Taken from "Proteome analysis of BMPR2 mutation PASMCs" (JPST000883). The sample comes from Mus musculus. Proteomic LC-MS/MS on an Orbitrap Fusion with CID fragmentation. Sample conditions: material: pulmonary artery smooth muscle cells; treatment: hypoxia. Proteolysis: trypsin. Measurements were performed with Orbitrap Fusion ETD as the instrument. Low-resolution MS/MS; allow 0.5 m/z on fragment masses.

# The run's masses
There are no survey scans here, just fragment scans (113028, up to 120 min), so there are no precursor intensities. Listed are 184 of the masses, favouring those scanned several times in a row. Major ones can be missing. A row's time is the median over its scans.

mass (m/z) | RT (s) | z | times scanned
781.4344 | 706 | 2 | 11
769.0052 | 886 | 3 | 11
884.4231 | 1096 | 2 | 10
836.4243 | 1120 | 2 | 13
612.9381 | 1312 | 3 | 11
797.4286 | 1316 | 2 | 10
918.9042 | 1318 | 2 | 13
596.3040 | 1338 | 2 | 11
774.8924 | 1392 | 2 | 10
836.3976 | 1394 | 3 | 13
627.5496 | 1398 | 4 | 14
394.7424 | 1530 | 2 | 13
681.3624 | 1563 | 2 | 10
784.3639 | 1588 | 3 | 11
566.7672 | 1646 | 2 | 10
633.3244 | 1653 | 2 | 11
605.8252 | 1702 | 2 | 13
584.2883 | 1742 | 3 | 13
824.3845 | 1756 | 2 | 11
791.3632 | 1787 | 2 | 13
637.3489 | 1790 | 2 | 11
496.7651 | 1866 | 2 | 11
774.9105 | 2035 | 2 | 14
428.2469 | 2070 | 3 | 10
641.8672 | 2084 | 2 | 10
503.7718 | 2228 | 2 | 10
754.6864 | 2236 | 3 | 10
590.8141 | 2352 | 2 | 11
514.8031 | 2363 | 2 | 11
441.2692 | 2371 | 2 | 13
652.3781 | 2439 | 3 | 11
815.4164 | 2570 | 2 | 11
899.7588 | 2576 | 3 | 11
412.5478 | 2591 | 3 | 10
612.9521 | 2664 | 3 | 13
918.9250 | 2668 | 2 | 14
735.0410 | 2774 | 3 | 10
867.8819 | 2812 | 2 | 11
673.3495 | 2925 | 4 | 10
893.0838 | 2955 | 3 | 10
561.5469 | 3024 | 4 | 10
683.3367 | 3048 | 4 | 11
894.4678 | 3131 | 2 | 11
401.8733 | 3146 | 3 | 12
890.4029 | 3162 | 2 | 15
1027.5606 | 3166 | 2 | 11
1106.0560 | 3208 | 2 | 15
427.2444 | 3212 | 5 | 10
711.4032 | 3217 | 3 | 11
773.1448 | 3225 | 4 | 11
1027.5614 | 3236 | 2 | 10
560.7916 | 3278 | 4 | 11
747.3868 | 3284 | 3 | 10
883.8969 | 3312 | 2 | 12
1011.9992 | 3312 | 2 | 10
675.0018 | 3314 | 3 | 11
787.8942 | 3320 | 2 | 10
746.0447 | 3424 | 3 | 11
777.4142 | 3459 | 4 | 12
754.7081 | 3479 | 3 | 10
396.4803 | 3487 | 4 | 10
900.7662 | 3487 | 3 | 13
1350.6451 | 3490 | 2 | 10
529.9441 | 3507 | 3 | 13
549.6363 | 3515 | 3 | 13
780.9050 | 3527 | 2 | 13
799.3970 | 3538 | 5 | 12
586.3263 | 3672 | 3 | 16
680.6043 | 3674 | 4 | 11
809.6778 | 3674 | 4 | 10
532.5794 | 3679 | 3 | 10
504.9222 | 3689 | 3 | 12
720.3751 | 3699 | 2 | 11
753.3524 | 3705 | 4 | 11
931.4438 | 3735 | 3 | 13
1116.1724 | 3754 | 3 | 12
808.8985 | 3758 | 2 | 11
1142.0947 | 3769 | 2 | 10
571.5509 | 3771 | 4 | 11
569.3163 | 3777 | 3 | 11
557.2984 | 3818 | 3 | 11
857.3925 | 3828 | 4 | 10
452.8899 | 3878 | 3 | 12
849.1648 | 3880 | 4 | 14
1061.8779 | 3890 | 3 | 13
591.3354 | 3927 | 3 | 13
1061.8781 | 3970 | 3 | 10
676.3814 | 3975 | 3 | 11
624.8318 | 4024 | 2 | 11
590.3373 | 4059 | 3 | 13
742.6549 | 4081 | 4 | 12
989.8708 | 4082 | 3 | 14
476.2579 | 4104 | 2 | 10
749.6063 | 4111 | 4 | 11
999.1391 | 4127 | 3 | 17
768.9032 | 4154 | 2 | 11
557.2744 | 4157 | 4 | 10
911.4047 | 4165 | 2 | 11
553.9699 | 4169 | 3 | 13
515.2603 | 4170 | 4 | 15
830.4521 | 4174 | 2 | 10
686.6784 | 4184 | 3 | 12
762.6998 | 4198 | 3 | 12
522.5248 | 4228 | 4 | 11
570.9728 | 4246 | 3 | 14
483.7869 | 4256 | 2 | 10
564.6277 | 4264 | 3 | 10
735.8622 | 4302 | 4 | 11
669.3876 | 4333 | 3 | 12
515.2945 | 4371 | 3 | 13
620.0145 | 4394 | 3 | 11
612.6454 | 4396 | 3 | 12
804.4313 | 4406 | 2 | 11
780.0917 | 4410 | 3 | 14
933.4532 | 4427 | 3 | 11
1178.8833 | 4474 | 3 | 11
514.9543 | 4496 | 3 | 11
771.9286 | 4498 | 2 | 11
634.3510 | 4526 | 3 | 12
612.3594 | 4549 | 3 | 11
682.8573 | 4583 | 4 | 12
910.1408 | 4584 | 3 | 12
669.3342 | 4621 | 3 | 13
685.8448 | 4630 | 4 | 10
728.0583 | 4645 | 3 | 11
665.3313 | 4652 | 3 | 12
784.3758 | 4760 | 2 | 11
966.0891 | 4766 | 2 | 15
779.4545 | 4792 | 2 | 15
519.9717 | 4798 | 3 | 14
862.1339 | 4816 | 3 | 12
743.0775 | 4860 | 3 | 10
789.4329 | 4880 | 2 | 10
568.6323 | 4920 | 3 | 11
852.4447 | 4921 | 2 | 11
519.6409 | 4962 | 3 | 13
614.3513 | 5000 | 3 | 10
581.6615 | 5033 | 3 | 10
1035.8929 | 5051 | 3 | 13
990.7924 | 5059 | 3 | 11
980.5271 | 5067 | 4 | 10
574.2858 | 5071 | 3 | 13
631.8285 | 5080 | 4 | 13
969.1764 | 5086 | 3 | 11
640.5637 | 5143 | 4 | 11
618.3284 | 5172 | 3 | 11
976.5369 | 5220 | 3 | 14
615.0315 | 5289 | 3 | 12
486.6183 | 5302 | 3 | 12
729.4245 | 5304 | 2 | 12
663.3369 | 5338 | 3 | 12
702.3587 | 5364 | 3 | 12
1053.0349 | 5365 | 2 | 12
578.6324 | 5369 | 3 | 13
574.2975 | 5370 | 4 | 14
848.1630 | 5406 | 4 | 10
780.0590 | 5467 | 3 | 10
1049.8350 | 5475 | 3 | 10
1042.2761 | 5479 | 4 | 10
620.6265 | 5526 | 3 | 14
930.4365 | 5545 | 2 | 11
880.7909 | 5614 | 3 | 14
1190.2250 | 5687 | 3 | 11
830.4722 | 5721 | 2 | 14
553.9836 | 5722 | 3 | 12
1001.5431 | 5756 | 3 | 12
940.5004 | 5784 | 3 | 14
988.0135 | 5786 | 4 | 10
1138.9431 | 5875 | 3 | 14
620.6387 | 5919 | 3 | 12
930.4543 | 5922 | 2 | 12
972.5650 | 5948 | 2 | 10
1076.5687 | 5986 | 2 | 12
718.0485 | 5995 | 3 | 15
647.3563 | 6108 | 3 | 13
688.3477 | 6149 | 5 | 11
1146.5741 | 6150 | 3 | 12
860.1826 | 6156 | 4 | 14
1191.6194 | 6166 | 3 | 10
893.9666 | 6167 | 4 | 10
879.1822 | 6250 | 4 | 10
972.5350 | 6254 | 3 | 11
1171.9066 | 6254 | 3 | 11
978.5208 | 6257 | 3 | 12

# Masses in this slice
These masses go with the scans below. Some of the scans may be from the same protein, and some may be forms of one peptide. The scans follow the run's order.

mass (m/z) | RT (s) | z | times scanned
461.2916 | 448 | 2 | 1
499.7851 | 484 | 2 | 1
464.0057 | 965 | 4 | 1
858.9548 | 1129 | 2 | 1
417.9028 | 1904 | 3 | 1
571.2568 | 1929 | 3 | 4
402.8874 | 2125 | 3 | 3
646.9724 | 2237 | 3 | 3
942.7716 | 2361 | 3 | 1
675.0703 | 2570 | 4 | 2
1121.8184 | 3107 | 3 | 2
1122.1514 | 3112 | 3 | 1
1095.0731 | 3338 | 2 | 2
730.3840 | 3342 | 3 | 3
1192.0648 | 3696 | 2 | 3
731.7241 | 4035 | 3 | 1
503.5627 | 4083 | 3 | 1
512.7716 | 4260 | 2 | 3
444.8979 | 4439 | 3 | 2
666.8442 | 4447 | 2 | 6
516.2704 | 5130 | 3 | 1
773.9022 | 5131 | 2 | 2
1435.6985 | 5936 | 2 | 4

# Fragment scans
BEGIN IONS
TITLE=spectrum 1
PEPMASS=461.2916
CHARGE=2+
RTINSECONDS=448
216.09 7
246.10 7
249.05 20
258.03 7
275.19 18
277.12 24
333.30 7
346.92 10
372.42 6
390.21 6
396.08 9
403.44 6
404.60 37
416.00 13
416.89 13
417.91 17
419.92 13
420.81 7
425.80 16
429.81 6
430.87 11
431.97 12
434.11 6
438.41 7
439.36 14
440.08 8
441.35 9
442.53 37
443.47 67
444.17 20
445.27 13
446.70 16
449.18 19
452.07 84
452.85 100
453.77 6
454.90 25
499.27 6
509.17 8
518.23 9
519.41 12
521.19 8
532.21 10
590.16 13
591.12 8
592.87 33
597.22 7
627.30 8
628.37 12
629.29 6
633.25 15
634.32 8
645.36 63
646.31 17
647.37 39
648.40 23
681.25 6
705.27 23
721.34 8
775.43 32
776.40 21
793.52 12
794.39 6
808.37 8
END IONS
Ions assigned: 249.05 a2 | 275.19 y2 | 277.12 b2 | 390.21 b3 | 404.60 y6++ | 452.07 prec-H2O++ | 518.23 b4 | 532.21 y4 | 628.37 y5-NH3 | 645.36 y5 | 646.31 y5 isotope | 647.37 b5 | 775.43 b6 | 808.37 y6
Proposed peptides: {"IYIKEKK": "99%"}

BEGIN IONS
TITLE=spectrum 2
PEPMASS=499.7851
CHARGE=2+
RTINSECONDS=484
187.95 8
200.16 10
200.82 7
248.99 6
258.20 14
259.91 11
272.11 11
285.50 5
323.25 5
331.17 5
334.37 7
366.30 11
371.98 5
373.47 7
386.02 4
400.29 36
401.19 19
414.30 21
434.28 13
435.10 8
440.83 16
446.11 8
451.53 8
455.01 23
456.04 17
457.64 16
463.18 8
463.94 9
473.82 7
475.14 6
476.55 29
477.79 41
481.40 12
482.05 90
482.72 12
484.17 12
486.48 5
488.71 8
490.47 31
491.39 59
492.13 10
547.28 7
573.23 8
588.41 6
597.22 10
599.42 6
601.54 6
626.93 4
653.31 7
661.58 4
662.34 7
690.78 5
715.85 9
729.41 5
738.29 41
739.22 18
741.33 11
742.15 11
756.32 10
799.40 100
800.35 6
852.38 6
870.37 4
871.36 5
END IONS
Ions assigned: 200.16 b2 | 259.91 y2 | 400.29 y7++ | 434.28 y4 or b4-H2O | 490.47 prec-H2O++ | 662.34 y6 | 799.40 y7 | 800.35 y7 isotope | 852.38 b8
Proposed peptides: {"AKHDISSIK": "99%"}

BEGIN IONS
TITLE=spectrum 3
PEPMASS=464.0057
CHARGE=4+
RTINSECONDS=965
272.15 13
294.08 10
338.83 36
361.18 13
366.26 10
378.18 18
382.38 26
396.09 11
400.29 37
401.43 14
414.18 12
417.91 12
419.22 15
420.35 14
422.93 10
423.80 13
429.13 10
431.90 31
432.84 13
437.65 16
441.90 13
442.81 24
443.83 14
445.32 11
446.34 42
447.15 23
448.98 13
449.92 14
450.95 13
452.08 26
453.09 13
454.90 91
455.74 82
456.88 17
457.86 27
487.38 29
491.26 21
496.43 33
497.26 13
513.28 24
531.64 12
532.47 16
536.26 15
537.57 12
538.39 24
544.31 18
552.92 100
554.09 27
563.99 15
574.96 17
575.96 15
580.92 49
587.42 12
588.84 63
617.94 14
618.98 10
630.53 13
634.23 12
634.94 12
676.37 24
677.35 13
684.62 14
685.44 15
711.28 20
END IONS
Ions assigned: no ion series assigned
Proposed peptides: no reliable match

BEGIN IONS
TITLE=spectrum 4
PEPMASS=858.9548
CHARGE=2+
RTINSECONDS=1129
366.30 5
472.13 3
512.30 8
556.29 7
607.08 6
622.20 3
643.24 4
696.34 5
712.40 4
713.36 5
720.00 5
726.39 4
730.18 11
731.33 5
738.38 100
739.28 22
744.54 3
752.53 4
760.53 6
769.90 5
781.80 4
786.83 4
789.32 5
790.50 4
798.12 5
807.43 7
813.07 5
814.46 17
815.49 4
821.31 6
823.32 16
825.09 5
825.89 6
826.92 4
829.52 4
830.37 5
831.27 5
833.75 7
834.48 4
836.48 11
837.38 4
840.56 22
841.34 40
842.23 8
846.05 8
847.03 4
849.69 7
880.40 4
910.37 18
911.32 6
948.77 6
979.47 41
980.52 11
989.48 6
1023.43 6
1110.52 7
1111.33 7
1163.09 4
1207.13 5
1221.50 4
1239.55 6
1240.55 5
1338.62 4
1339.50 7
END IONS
Ions assigned: 512.30 y4 | 738.38 y6 | 739.28 y6 isotope | 807.43 b7 | 836.48 a8 | 910.37 y8 | 911.32 y8 isotope | 979.47 b9 | 980.52 b9 isotope | 1023.43 y9 | 1110.52 y10 | 1221.50 y11-H2O | 1239.55 y11 | 1240.55 y11 isotope | 1338.62 y12
Proposed peptides: {"LKHVESIGDPEHISR": "99%"}

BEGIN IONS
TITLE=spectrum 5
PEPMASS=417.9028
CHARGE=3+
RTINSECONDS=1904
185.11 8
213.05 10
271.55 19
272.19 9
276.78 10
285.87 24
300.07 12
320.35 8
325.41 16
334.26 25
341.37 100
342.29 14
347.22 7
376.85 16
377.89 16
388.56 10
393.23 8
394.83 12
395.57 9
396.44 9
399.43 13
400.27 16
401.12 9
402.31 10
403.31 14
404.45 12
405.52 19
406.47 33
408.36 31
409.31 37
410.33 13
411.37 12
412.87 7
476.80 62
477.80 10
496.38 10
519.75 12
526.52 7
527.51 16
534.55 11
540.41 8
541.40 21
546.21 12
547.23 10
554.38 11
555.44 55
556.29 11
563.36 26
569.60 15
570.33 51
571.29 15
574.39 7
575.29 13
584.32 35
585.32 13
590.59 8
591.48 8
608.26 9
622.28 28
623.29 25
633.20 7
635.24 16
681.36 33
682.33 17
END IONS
Ions assigned: 272.19 y2 | 399.43 y7++
Proposed peptides: {"LDLLDLAPEPR": "95%"}

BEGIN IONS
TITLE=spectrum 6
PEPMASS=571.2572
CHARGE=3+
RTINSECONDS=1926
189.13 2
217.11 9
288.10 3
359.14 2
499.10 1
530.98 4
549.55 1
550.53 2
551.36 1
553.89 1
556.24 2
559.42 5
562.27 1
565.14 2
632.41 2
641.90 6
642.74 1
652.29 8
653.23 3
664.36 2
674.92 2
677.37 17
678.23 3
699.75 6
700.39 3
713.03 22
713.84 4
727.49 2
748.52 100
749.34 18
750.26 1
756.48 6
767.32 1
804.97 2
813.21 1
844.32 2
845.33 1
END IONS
Ions assigned: no ion series assigned
Proposed peptides: not identified

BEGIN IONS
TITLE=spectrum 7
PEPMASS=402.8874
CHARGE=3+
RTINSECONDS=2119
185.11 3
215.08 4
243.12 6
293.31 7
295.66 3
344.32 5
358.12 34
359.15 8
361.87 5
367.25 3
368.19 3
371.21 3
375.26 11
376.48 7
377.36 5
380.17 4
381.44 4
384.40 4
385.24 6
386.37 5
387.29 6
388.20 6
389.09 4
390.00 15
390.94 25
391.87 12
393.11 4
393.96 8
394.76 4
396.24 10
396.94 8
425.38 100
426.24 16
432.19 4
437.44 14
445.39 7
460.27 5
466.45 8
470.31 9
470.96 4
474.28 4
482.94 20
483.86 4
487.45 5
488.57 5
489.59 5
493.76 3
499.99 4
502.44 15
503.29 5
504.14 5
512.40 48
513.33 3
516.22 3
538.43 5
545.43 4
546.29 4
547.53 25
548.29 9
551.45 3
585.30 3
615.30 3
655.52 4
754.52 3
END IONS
Ions assigned: 243.12 b2 | 390.00 y6++ | 396.24 b7++ | 425.38 y7++ | 482.94 y8++ | 545.43 y4 | 547.53 y9++
Proposed peptides: {"LENAFSEKIR": "98%"}

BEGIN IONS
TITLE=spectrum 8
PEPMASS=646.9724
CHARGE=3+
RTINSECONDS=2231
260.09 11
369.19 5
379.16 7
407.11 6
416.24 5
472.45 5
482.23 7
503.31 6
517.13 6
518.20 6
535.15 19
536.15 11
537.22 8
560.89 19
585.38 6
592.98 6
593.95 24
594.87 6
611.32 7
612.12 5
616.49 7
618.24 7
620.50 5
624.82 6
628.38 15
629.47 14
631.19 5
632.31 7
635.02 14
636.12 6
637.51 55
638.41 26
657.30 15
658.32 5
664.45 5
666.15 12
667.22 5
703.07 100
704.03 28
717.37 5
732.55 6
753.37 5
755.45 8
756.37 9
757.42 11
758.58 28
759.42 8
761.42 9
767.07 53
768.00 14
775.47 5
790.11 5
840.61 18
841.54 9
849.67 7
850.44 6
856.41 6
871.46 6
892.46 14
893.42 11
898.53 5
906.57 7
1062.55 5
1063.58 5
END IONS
Ions assigned: 260.09 b3 | 407.11 b4 | 517.13 b5-H2O | 518.20 b5-NH3 | 535.15 b5 | 560.89 y14+++ | 593.95 y10++ | 611.32 y5 | 628.38 y11-H2O++ | 637.51 y11++ | 666.15 b6 | 667.22 b6 isotope | 703.07 y12++ | 753.37 b7 | 767.07 y13++ | 840.61 y14++
Proposed peptides: {"SGDFQMSPYTDVPKNPR": "90%"}

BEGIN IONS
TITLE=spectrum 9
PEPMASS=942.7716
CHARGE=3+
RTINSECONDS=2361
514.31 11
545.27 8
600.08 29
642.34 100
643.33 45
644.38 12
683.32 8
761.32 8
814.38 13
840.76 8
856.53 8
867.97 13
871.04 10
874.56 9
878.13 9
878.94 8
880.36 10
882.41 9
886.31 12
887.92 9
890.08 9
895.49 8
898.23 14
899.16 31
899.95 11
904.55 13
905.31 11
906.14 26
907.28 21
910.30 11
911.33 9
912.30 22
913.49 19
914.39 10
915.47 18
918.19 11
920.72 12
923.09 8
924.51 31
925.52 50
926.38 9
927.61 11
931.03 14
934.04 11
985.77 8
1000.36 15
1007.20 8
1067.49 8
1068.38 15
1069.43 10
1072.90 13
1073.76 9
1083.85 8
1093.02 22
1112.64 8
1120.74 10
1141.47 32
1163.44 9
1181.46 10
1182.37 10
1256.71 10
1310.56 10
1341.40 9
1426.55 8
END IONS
Ions assigned: 545.27 y4 or b5 | 642.34 y5 | 643.33 y5 isotope | 761.32 y20+++ | 814.38 y7 | 880.36 y15++ | 927.61 y8 | 1007.20 b18++ | 1067.49 b10 | 1072.90 y19++ | 1093.02 b20++ | 1141.47 b21++ or y20++ | 1256.71 y22++ | 1426.55 b13
Proposed peptides: {"DAQMVHSNALN(deam)EDTQDELGDPRLEK": "35%", "DAQMVHSNALNEDTQ(deam)DELGDPRLEK": "30%", "DAQMVHSN(deam)ALNEDTQDELGDPRLEK": "5%"}
Too few site-determining ions to place the modification firmly.

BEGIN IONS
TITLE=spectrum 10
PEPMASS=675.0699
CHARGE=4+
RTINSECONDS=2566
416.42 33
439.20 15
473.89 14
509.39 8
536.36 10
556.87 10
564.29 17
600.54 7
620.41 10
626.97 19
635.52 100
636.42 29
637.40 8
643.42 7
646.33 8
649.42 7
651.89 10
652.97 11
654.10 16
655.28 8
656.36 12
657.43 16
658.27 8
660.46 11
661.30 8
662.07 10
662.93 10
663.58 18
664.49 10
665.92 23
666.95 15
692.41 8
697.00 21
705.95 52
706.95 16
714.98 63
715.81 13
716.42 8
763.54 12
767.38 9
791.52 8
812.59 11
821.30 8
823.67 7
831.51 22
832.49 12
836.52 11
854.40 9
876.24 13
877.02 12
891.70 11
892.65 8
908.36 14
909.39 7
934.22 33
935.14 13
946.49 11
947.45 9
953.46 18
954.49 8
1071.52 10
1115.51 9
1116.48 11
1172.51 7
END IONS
Ions assigned: 416.42 y7++ | 439.20 b5-H2O | 473.89 y8++ | 556.87 b11++ | 600.54 b12++ | 620.41 y5 | 635.52 y11++ or b13++ | 714.98 b15++ | 716.42 y6-H2O | 763.54 b16++ | 831.51 y7 | 832.49 y7 isotope | 876.24 b18++ or y25+++ | 934.22 b19++ | 946.49 y8 | 1172.51 y10
Proposed peptides: {"AGDGRPC(cam)PTAESASAPPEDPNVNFLK": "90%"}

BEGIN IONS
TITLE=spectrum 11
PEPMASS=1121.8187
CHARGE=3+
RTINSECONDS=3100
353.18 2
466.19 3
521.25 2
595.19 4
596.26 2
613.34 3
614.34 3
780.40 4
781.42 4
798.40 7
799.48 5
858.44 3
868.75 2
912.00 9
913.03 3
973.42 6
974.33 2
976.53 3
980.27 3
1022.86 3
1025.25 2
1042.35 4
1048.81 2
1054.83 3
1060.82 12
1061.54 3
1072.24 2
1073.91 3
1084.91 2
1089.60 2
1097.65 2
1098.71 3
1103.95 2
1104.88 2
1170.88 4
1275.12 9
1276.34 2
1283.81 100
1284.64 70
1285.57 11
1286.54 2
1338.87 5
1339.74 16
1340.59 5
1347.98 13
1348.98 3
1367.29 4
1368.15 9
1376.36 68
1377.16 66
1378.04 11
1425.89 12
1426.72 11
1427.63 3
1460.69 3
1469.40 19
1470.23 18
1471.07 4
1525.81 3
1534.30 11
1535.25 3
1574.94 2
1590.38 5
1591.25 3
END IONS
Ions assigned: 613.34 b6 | 780.40 b8-H2O | 781.42 b8-NH3 | 798.40 b8 | 858.44 y7 | 912.00 y17++ | 973.42 y8 | 974.33 y8 isotope | 976.53 y18++ | 1060.82 y29+++ | 1283.81 y23++ | 1347.98 y24++ | 1376.36 y25++ | 1425.89 y26++ | 1469.40 y27++ | 1590.38 y29++
Proposed peptides: {"IALESVGQPEEQMESGNC(cam)SGGDDDWTHLSSK": "90%"}

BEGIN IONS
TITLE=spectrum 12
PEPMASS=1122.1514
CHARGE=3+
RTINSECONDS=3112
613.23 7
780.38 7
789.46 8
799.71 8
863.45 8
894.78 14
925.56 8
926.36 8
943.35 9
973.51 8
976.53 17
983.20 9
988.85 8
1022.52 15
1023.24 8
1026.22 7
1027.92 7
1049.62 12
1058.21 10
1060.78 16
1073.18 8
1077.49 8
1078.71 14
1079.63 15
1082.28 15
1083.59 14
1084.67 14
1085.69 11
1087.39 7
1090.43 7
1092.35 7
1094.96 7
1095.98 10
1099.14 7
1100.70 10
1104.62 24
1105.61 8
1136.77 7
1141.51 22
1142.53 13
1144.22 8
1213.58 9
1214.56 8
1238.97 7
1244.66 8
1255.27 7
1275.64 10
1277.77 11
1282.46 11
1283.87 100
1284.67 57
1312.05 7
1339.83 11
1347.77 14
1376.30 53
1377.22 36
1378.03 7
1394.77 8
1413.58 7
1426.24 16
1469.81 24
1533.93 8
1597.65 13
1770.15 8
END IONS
Ions assigned: 613.23 b6 | 780.38 b8-H2O | 973.51 y8 | 976.53 y18++ | 1023.24 y28+++ | 1060.78 y29+++ | 1084.67 y30+++ | 1282.46 b12 | 1283.87 y23++ | 1376.30 y25++ | 1413.58 b13 | 1426.24 y26++ | 1469.81 y27++
Proposed peptides: {"IALESVGQPEEQ(deam)MESGNC(cam)SGGDDDWTHLSSK": "25%", "IALESVGQPEEQMESGNC(cam)SGGDDDWTHLSSK picked at isotope +1": "25%", "IALESVGQ(deam)PEEQMESGNC(cam)SGGDDDWTHLSSK": "20%", "IALESVGQPEEQMESGN(deam)C(cam)SGGDDDWTHLSSK": "5%"}

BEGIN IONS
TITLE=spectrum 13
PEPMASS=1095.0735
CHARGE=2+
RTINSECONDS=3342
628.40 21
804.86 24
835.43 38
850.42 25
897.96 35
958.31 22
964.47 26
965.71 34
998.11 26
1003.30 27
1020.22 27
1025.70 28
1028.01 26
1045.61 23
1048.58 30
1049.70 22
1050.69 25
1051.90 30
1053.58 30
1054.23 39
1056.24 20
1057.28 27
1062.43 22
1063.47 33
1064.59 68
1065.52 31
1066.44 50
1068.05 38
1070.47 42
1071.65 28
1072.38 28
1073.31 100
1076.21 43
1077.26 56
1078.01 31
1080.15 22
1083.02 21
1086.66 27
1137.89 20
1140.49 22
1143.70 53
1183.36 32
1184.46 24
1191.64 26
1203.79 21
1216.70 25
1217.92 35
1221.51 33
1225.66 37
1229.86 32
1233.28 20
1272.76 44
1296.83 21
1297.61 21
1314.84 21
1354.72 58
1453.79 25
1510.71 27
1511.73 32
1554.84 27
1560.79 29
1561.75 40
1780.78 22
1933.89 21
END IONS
Ions assigned: 835.43 y7 | 964.47 y8 | 1048.58 y9-NH3 | 1049.70 y9-NH3 isotope | 1065.52 y9 | 1225.66 b11 | 1354.72 b12 | 1453.79 y12 or b13 | 1554.84 b14 | 1780.78 b16 | 1933.89 y17
Proposed peptides: {"RVPAPTNLQFTEVTPESFR": "90%"}

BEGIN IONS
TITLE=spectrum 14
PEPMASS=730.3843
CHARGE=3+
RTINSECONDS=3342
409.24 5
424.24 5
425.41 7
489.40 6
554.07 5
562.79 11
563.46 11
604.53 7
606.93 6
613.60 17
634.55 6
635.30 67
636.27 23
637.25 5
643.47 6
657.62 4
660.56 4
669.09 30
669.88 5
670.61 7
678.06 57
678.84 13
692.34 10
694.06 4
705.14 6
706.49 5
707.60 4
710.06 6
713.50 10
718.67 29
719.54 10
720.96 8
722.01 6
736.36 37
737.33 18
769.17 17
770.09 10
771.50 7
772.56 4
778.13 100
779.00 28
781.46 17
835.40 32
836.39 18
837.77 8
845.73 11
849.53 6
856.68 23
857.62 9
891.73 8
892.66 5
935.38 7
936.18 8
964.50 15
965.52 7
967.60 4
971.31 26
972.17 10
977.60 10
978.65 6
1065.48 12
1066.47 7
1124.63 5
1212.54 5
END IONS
Same neutral mass as scan 13, at another charge and at about the same time. Recurring here: that scan's y7, y8 and y9.
Ions assigned: 409.24 y3 | 424.24 b4 | 425.41 b8++ | 489.40 b9++ | 562.79 b10++ | 606.93 y10++ | 613.60 b11++ | 635.30 y5 | 636.27 y5 isotope | 678.06 b12++ | 736.36 y6 or b7 | 778.13 b14++ | 835.40 y7 | 836.39 y7 isotope | 849.53 b8 | 964.50 y8 | 965.52 y8 isotope | 967.60 y17++ | 977.60 b9 | 978.65 b9 isotope | 1065.48 y9 | 1066.47 y9 isotope | 1124.63 b10 | 1212.54 y10
Proposed peptides: {"RVPAPTNLQFTEVTPESFR": "99%"}

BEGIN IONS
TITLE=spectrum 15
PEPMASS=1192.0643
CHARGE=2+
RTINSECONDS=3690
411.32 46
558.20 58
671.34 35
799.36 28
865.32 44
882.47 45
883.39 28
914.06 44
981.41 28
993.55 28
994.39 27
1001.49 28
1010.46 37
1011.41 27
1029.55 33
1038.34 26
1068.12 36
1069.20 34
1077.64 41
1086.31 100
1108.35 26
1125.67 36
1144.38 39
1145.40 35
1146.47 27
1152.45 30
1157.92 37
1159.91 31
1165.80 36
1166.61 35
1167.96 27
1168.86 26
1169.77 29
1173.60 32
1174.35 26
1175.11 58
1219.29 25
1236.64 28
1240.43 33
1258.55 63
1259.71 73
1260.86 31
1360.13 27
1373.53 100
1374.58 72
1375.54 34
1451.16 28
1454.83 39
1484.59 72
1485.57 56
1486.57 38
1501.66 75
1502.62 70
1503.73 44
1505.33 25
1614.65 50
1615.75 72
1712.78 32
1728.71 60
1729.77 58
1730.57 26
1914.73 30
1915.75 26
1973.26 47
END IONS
Ions assigned: 411.32 y3 | 558.20 y4 | 671.34 y5 | 799.36 y6 | 865.32 y14++ or b7-NH3 | 882.47 b7 | 883.39 b7 isotope | 993.55 b8-NH3 | 1010.46 b8 | 1029.55 y8 | 1108.35 b9-NH3 | 1125.67 b9 | 1144.38 y9 | 1145.40 y9 isotope | 1258.55 y10 | 1373.53 y11 | 1374.58 y11 isotope | 1501.66 y12 | 1502.62 y12 isotope | 1614.65 y13 | 1712.78 b14 | 1728.71 y14 | 1729.77 y14 isotope | 1914.73 y15 | 1915.75 y15 isotope
Proposed peptides: {"LVQQWNLQDNDDDQLFYTK": "99%"}

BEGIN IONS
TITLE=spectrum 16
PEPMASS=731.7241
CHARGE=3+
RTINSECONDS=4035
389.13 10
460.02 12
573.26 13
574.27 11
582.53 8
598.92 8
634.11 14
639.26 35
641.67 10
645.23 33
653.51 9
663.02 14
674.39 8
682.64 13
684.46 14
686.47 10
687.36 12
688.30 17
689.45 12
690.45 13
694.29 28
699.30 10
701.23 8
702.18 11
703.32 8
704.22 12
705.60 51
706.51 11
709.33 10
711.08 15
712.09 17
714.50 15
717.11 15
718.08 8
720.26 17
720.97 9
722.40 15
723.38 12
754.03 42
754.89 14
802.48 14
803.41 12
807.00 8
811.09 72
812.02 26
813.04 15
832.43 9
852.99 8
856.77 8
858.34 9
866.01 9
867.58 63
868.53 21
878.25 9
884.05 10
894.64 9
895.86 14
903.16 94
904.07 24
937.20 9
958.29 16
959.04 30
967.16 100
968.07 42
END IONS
Ions assigned: 389.13 b3 | 573.26 b5 | 639.26 y11++ | 645.23 y18+++ | 687.36 b6 | 722.40 y6 | 754.03 y14++ | 811.09 y15++ | 867.58 y16++ | 903.16 y17++ | 967.16 y18++
Proposed peptides: {"IFQALNGATDEVVLKFENGK": "90%"}

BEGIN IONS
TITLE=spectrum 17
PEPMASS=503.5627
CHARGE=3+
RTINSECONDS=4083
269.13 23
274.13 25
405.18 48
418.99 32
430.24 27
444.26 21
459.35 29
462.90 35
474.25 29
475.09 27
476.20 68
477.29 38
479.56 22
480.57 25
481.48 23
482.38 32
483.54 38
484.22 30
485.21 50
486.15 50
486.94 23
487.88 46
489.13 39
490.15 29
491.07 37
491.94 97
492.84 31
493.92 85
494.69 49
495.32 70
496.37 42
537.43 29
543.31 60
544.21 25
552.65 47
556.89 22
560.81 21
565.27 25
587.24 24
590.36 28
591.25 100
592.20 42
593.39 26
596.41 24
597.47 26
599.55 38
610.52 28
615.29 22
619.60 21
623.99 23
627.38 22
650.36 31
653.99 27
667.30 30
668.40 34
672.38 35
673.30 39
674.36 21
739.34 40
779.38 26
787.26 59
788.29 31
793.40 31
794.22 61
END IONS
Ions assigned: 274.13 y2 | 405.18 y3 | 444.26 b4 | 476.20 y4 | 483.54 y8++ | 543.31 b5 | 544.21 b5 isotope | 552.65 b10++ | 591.25 y5 | 592.20 y5 isotope | 787.26 b7 | 788.29 b7 isotope
Proposed peptides: {"DQSLVEDMDAMVR": "99%"}

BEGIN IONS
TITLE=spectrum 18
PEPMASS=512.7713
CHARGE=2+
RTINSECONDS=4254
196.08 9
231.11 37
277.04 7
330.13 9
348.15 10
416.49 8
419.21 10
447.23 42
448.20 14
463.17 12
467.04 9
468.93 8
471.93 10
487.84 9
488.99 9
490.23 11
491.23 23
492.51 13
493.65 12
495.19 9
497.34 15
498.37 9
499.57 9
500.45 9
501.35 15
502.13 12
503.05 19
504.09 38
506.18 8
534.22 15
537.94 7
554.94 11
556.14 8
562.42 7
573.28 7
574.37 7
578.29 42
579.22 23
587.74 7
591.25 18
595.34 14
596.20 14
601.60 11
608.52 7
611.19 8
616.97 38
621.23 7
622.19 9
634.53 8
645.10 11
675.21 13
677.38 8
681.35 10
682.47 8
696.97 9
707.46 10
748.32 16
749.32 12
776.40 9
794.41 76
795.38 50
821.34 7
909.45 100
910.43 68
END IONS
Ions assigned: 231.11 y2 | 277.04 b2 | 330.13 b3-H2O | 348.15 b3 | 419.21 a4 | 447.23 b4 | 448.20 b4 isotope | 491.23 y4 | 504.09 prec-H2O++ | 506.18 a5 | 534.22 b5 | 578.29 y5 | 677.38 y6 | 681.35 b6 | 748.32 y7 | 776.40 b7-H2O | 794.41 b7 | 795.38 b7 isotope | 909.45 b8 | 910.43 b8 isotope
Proposed peptides: {"YIAVSFIDP": "99%"}

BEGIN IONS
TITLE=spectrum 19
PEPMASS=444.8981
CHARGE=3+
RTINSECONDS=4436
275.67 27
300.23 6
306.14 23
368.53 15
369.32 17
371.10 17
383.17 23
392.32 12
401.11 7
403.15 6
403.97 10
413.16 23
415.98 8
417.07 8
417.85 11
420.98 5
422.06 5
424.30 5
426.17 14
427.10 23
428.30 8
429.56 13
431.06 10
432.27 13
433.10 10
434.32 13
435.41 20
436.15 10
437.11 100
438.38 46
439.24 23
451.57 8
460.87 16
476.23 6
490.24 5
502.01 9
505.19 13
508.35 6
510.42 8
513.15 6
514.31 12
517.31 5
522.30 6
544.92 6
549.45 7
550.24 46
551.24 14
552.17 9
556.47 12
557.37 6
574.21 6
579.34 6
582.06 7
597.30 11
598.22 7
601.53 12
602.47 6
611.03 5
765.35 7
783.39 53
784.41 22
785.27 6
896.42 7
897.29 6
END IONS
Ions assigned: 275.67 y4++ | 300.23 b3 | 306.14 y2 | 368.53 y5++ | 383.17 b7-H2O++ | 392.32 b7++ | 413.16 b4 | 437.11 y3 | 460.87 y7++ | 505.19 b9-H2O++ | 514.31 b9++ | 517.31 y8++ | 550.24 y4 | 551.24 y4 isotope | 597.30 b6 | 765.35 b7-H2O | 783.39 b7 | 784.41 b7 isotope | 896.42 b8
Proposed peptides: {"LGELPSWIMMR": "99%"}

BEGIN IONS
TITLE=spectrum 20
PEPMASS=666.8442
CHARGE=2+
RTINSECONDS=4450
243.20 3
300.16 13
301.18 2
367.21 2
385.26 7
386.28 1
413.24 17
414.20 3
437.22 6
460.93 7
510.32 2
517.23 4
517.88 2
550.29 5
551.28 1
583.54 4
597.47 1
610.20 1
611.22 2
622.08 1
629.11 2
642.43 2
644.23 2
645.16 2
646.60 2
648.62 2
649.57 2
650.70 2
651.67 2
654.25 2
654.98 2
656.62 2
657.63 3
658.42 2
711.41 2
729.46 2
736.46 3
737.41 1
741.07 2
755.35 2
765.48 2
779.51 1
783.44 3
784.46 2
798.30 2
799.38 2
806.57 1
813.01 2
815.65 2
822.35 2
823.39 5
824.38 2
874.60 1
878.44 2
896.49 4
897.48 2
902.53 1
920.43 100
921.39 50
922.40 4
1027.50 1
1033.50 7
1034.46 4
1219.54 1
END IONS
The same neutral mass as scan 19, in a different charge state and at about the same time. Shared peaks include scan 19's b3, b4, b7, b8, y3, y4, y7++ and y8++.
Ions assigned: 300.16 b3 | 385.26 a4 | 413.24 b4 | 414.20 b4 isotope | 437.22 y3 | 460.93 y7++ | 517.23 y8++ | 550.29 y4 | 551.28 y4 isotope | 736.46 y5 | 737.41 y5 isotope | 783.44 b7 | 784.46 b7 isotope | 823.39 y6 | 824.38 y6 isotope | 896.49 b8 | 897.48 b8 isotope | 920.43 y7 | 921.39 y7 isotope | 1033.50 y8 | 1034.46 y8 isotope
Proposed peptides: {"LGELPSWIMMR": "99%"}

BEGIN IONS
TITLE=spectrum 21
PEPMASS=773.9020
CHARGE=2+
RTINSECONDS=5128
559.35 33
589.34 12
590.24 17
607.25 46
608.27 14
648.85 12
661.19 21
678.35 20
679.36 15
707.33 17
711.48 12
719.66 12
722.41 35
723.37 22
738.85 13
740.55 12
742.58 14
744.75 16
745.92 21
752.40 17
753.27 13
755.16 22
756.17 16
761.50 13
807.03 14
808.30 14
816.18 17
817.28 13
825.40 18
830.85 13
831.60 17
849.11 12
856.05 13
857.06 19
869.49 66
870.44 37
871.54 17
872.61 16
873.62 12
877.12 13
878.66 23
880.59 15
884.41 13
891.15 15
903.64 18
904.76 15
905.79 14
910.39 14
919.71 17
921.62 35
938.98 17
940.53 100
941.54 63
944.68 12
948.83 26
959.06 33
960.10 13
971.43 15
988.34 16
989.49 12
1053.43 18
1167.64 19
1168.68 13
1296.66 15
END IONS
Ions assigned: 559.35 y4 | 589.34 b5-H2O | 590.24 b5-NH3 | 607.25 b5 | 608.27 b5 isotope | 648.85 y10++ | 678.35 b6 | 722.41 y5 | 723.37 y5 isotope | 808.30 b7-NH3 | 825.40 b7 | 869.49 y6 | 870.44 y6 isotope | 940.53 y7 | 941.54 y7 isotope | 971.43 b8-NH3 | 988.34 b8 | 989.49 b8 isotope | 1167.64 y9 | 1168.68 y9 isotope | 1296.66 y10
Proposed peptides: {"SYENLAFYWILK": "99%"}

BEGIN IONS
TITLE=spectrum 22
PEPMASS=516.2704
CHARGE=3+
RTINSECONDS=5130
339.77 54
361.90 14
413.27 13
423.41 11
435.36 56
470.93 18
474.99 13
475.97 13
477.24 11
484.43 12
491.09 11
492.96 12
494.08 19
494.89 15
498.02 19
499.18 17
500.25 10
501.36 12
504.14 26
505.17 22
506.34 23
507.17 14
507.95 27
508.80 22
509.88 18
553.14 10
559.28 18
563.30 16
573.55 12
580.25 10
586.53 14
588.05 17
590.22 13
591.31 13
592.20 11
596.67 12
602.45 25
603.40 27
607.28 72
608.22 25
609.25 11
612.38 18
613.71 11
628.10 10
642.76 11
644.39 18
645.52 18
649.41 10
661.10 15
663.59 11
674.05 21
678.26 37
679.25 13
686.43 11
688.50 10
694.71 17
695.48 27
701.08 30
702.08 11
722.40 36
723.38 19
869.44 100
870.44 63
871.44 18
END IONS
The same neutral mass as scan 21, at another charge and at about the same time. Recurring here: that scan's b5, b6, y4, y5 and y6.
Ions assigned: 339.77 b6++ | 413.27 b7++ | 435.36 y6++ | 470.93 y7++ | 494.08 b4 | 559.28 y4 | 590.22 b5-NH3 | 607.28 b5 | 608.22 b5 isotope | 644.39 b10++ | 678.26 b6 | 679.25 b6 isotope | 701.08 b11++ | 722.40 y5 | 723.38 y5 isotope | 869.44 y6 | 870.44 y6 isotope
Proposed peptides: {"SYENLAFYWILK": "90%"}

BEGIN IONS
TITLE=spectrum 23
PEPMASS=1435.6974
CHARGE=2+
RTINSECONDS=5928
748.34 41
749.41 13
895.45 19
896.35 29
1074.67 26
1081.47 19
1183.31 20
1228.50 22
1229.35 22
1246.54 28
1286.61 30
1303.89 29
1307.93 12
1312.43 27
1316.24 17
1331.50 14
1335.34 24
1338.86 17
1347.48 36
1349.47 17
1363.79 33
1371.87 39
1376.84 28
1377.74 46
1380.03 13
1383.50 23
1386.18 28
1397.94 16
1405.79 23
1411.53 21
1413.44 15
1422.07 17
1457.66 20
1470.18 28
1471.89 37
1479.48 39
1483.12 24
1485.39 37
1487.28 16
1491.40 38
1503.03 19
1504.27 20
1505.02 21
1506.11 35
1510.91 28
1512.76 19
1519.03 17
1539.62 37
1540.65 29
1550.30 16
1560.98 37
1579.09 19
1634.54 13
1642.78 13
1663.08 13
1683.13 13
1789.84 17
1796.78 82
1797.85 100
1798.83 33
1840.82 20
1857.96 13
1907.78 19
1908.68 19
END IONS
Ions assigned: 748.34 y6 | 749.41 y6 isotope | 895.45 y7 | 1074.67 b9 | 1081.47 y8 | 1228.50 y9 | 1229.35 y9 isotope | 1331.50 b11 | 1411.53 b12-NH3 | 1539.62 y12 | 1540.65 y12 isotope | 1642.78 b14 | 1789.84 b15 | 1796.78 y14 | 1797.85 y14 isotope | 1907.78 y15-NH3 | 1908.68 y15-NH3 isotope
Proposed peptides: {"IFTENIVEQPC(cam)PDVFWFPIFSER": "90%"}

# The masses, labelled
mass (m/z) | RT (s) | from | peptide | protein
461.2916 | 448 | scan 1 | IYIKEKK | Sqstm1
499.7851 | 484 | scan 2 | AKHDISSIK | Plod2
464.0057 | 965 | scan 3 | unassigned | -
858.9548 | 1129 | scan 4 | LKHVESIGDPEHISR | Lrpap1
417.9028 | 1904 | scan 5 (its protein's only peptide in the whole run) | LDLLDLAPEPR | B4galnt1 (rests on one peptide)
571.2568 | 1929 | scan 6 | unassigned | -
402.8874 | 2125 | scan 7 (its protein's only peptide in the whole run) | LENAFSEKIR | Slx4 (rests on one peptide)
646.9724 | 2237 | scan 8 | SGDFQMSPYTDVPKNPR | Heg1
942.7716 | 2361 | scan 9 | DAQMVHSNALN(deam)EDTQDELGDPRLEK (only a guess) | Lrpap1, if the peptide is right
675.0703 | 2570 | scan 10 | AGDGRPC(cam)PTAESASAPPEDPNVNFLK | Sqstm1
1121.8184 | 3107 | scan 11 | IALESVGQPEEQMESGNC(cam)SGGDDDWTHLSSK | Sqstm1
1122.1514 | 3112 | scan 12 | IALESVGQPEEQ(deam)MESGNC(cam)SGGDDDWTHLSSK (only a guess) | Sqstm1, if the peptide is right
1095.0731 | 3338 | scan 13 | RVPAPTNLQFTEVTPESFR | Col12a1
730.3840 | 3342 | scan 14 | RVPAPTNLQFTEVTPESFR | Col12a1
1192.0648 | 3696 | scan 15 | LVQQWNLQDNDDDQLFYTK | Plod2
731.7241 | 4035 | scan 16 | IFQALNGATDEVVLKFENGK | Plod2
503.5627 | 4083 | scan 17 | DQSLVEDMDAMVR | Plbd2
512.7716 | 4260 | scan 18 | YIAVSFIDP | Plod2
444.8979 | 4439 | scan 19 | LGELPSWIMMR | Atp5mf
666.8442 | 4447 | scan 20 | LGELPSWIMMR | Atp5mf
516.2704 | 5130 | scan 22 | SYENLAFYWILK | Scpep1
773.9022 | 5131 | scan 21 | SYENLAFYWILK | Scpep1
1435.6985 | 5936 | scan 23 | IFTENIVEQPC(cam)PDVFWFPIFSER | Plod2

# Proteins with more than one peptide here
- Scans 1, 10 and 11: 3 peptides of Sequestosome-1 (Sqstm1, Q64337). These scans cover residues 97-103, 213-238 and 316-346 of its 442 residues. Scan 12 may belong here too.
- Scans 2, 15, 16, 18 and 23: 5 peptides of Procollagen-lysine,2-oxoglutarate 5-dioxygenase 2 (Plod2, Q9R0B9). These scans cover residues 179-197, 218-237, 350-358, 552-574 and 729-737 of its 737 residues.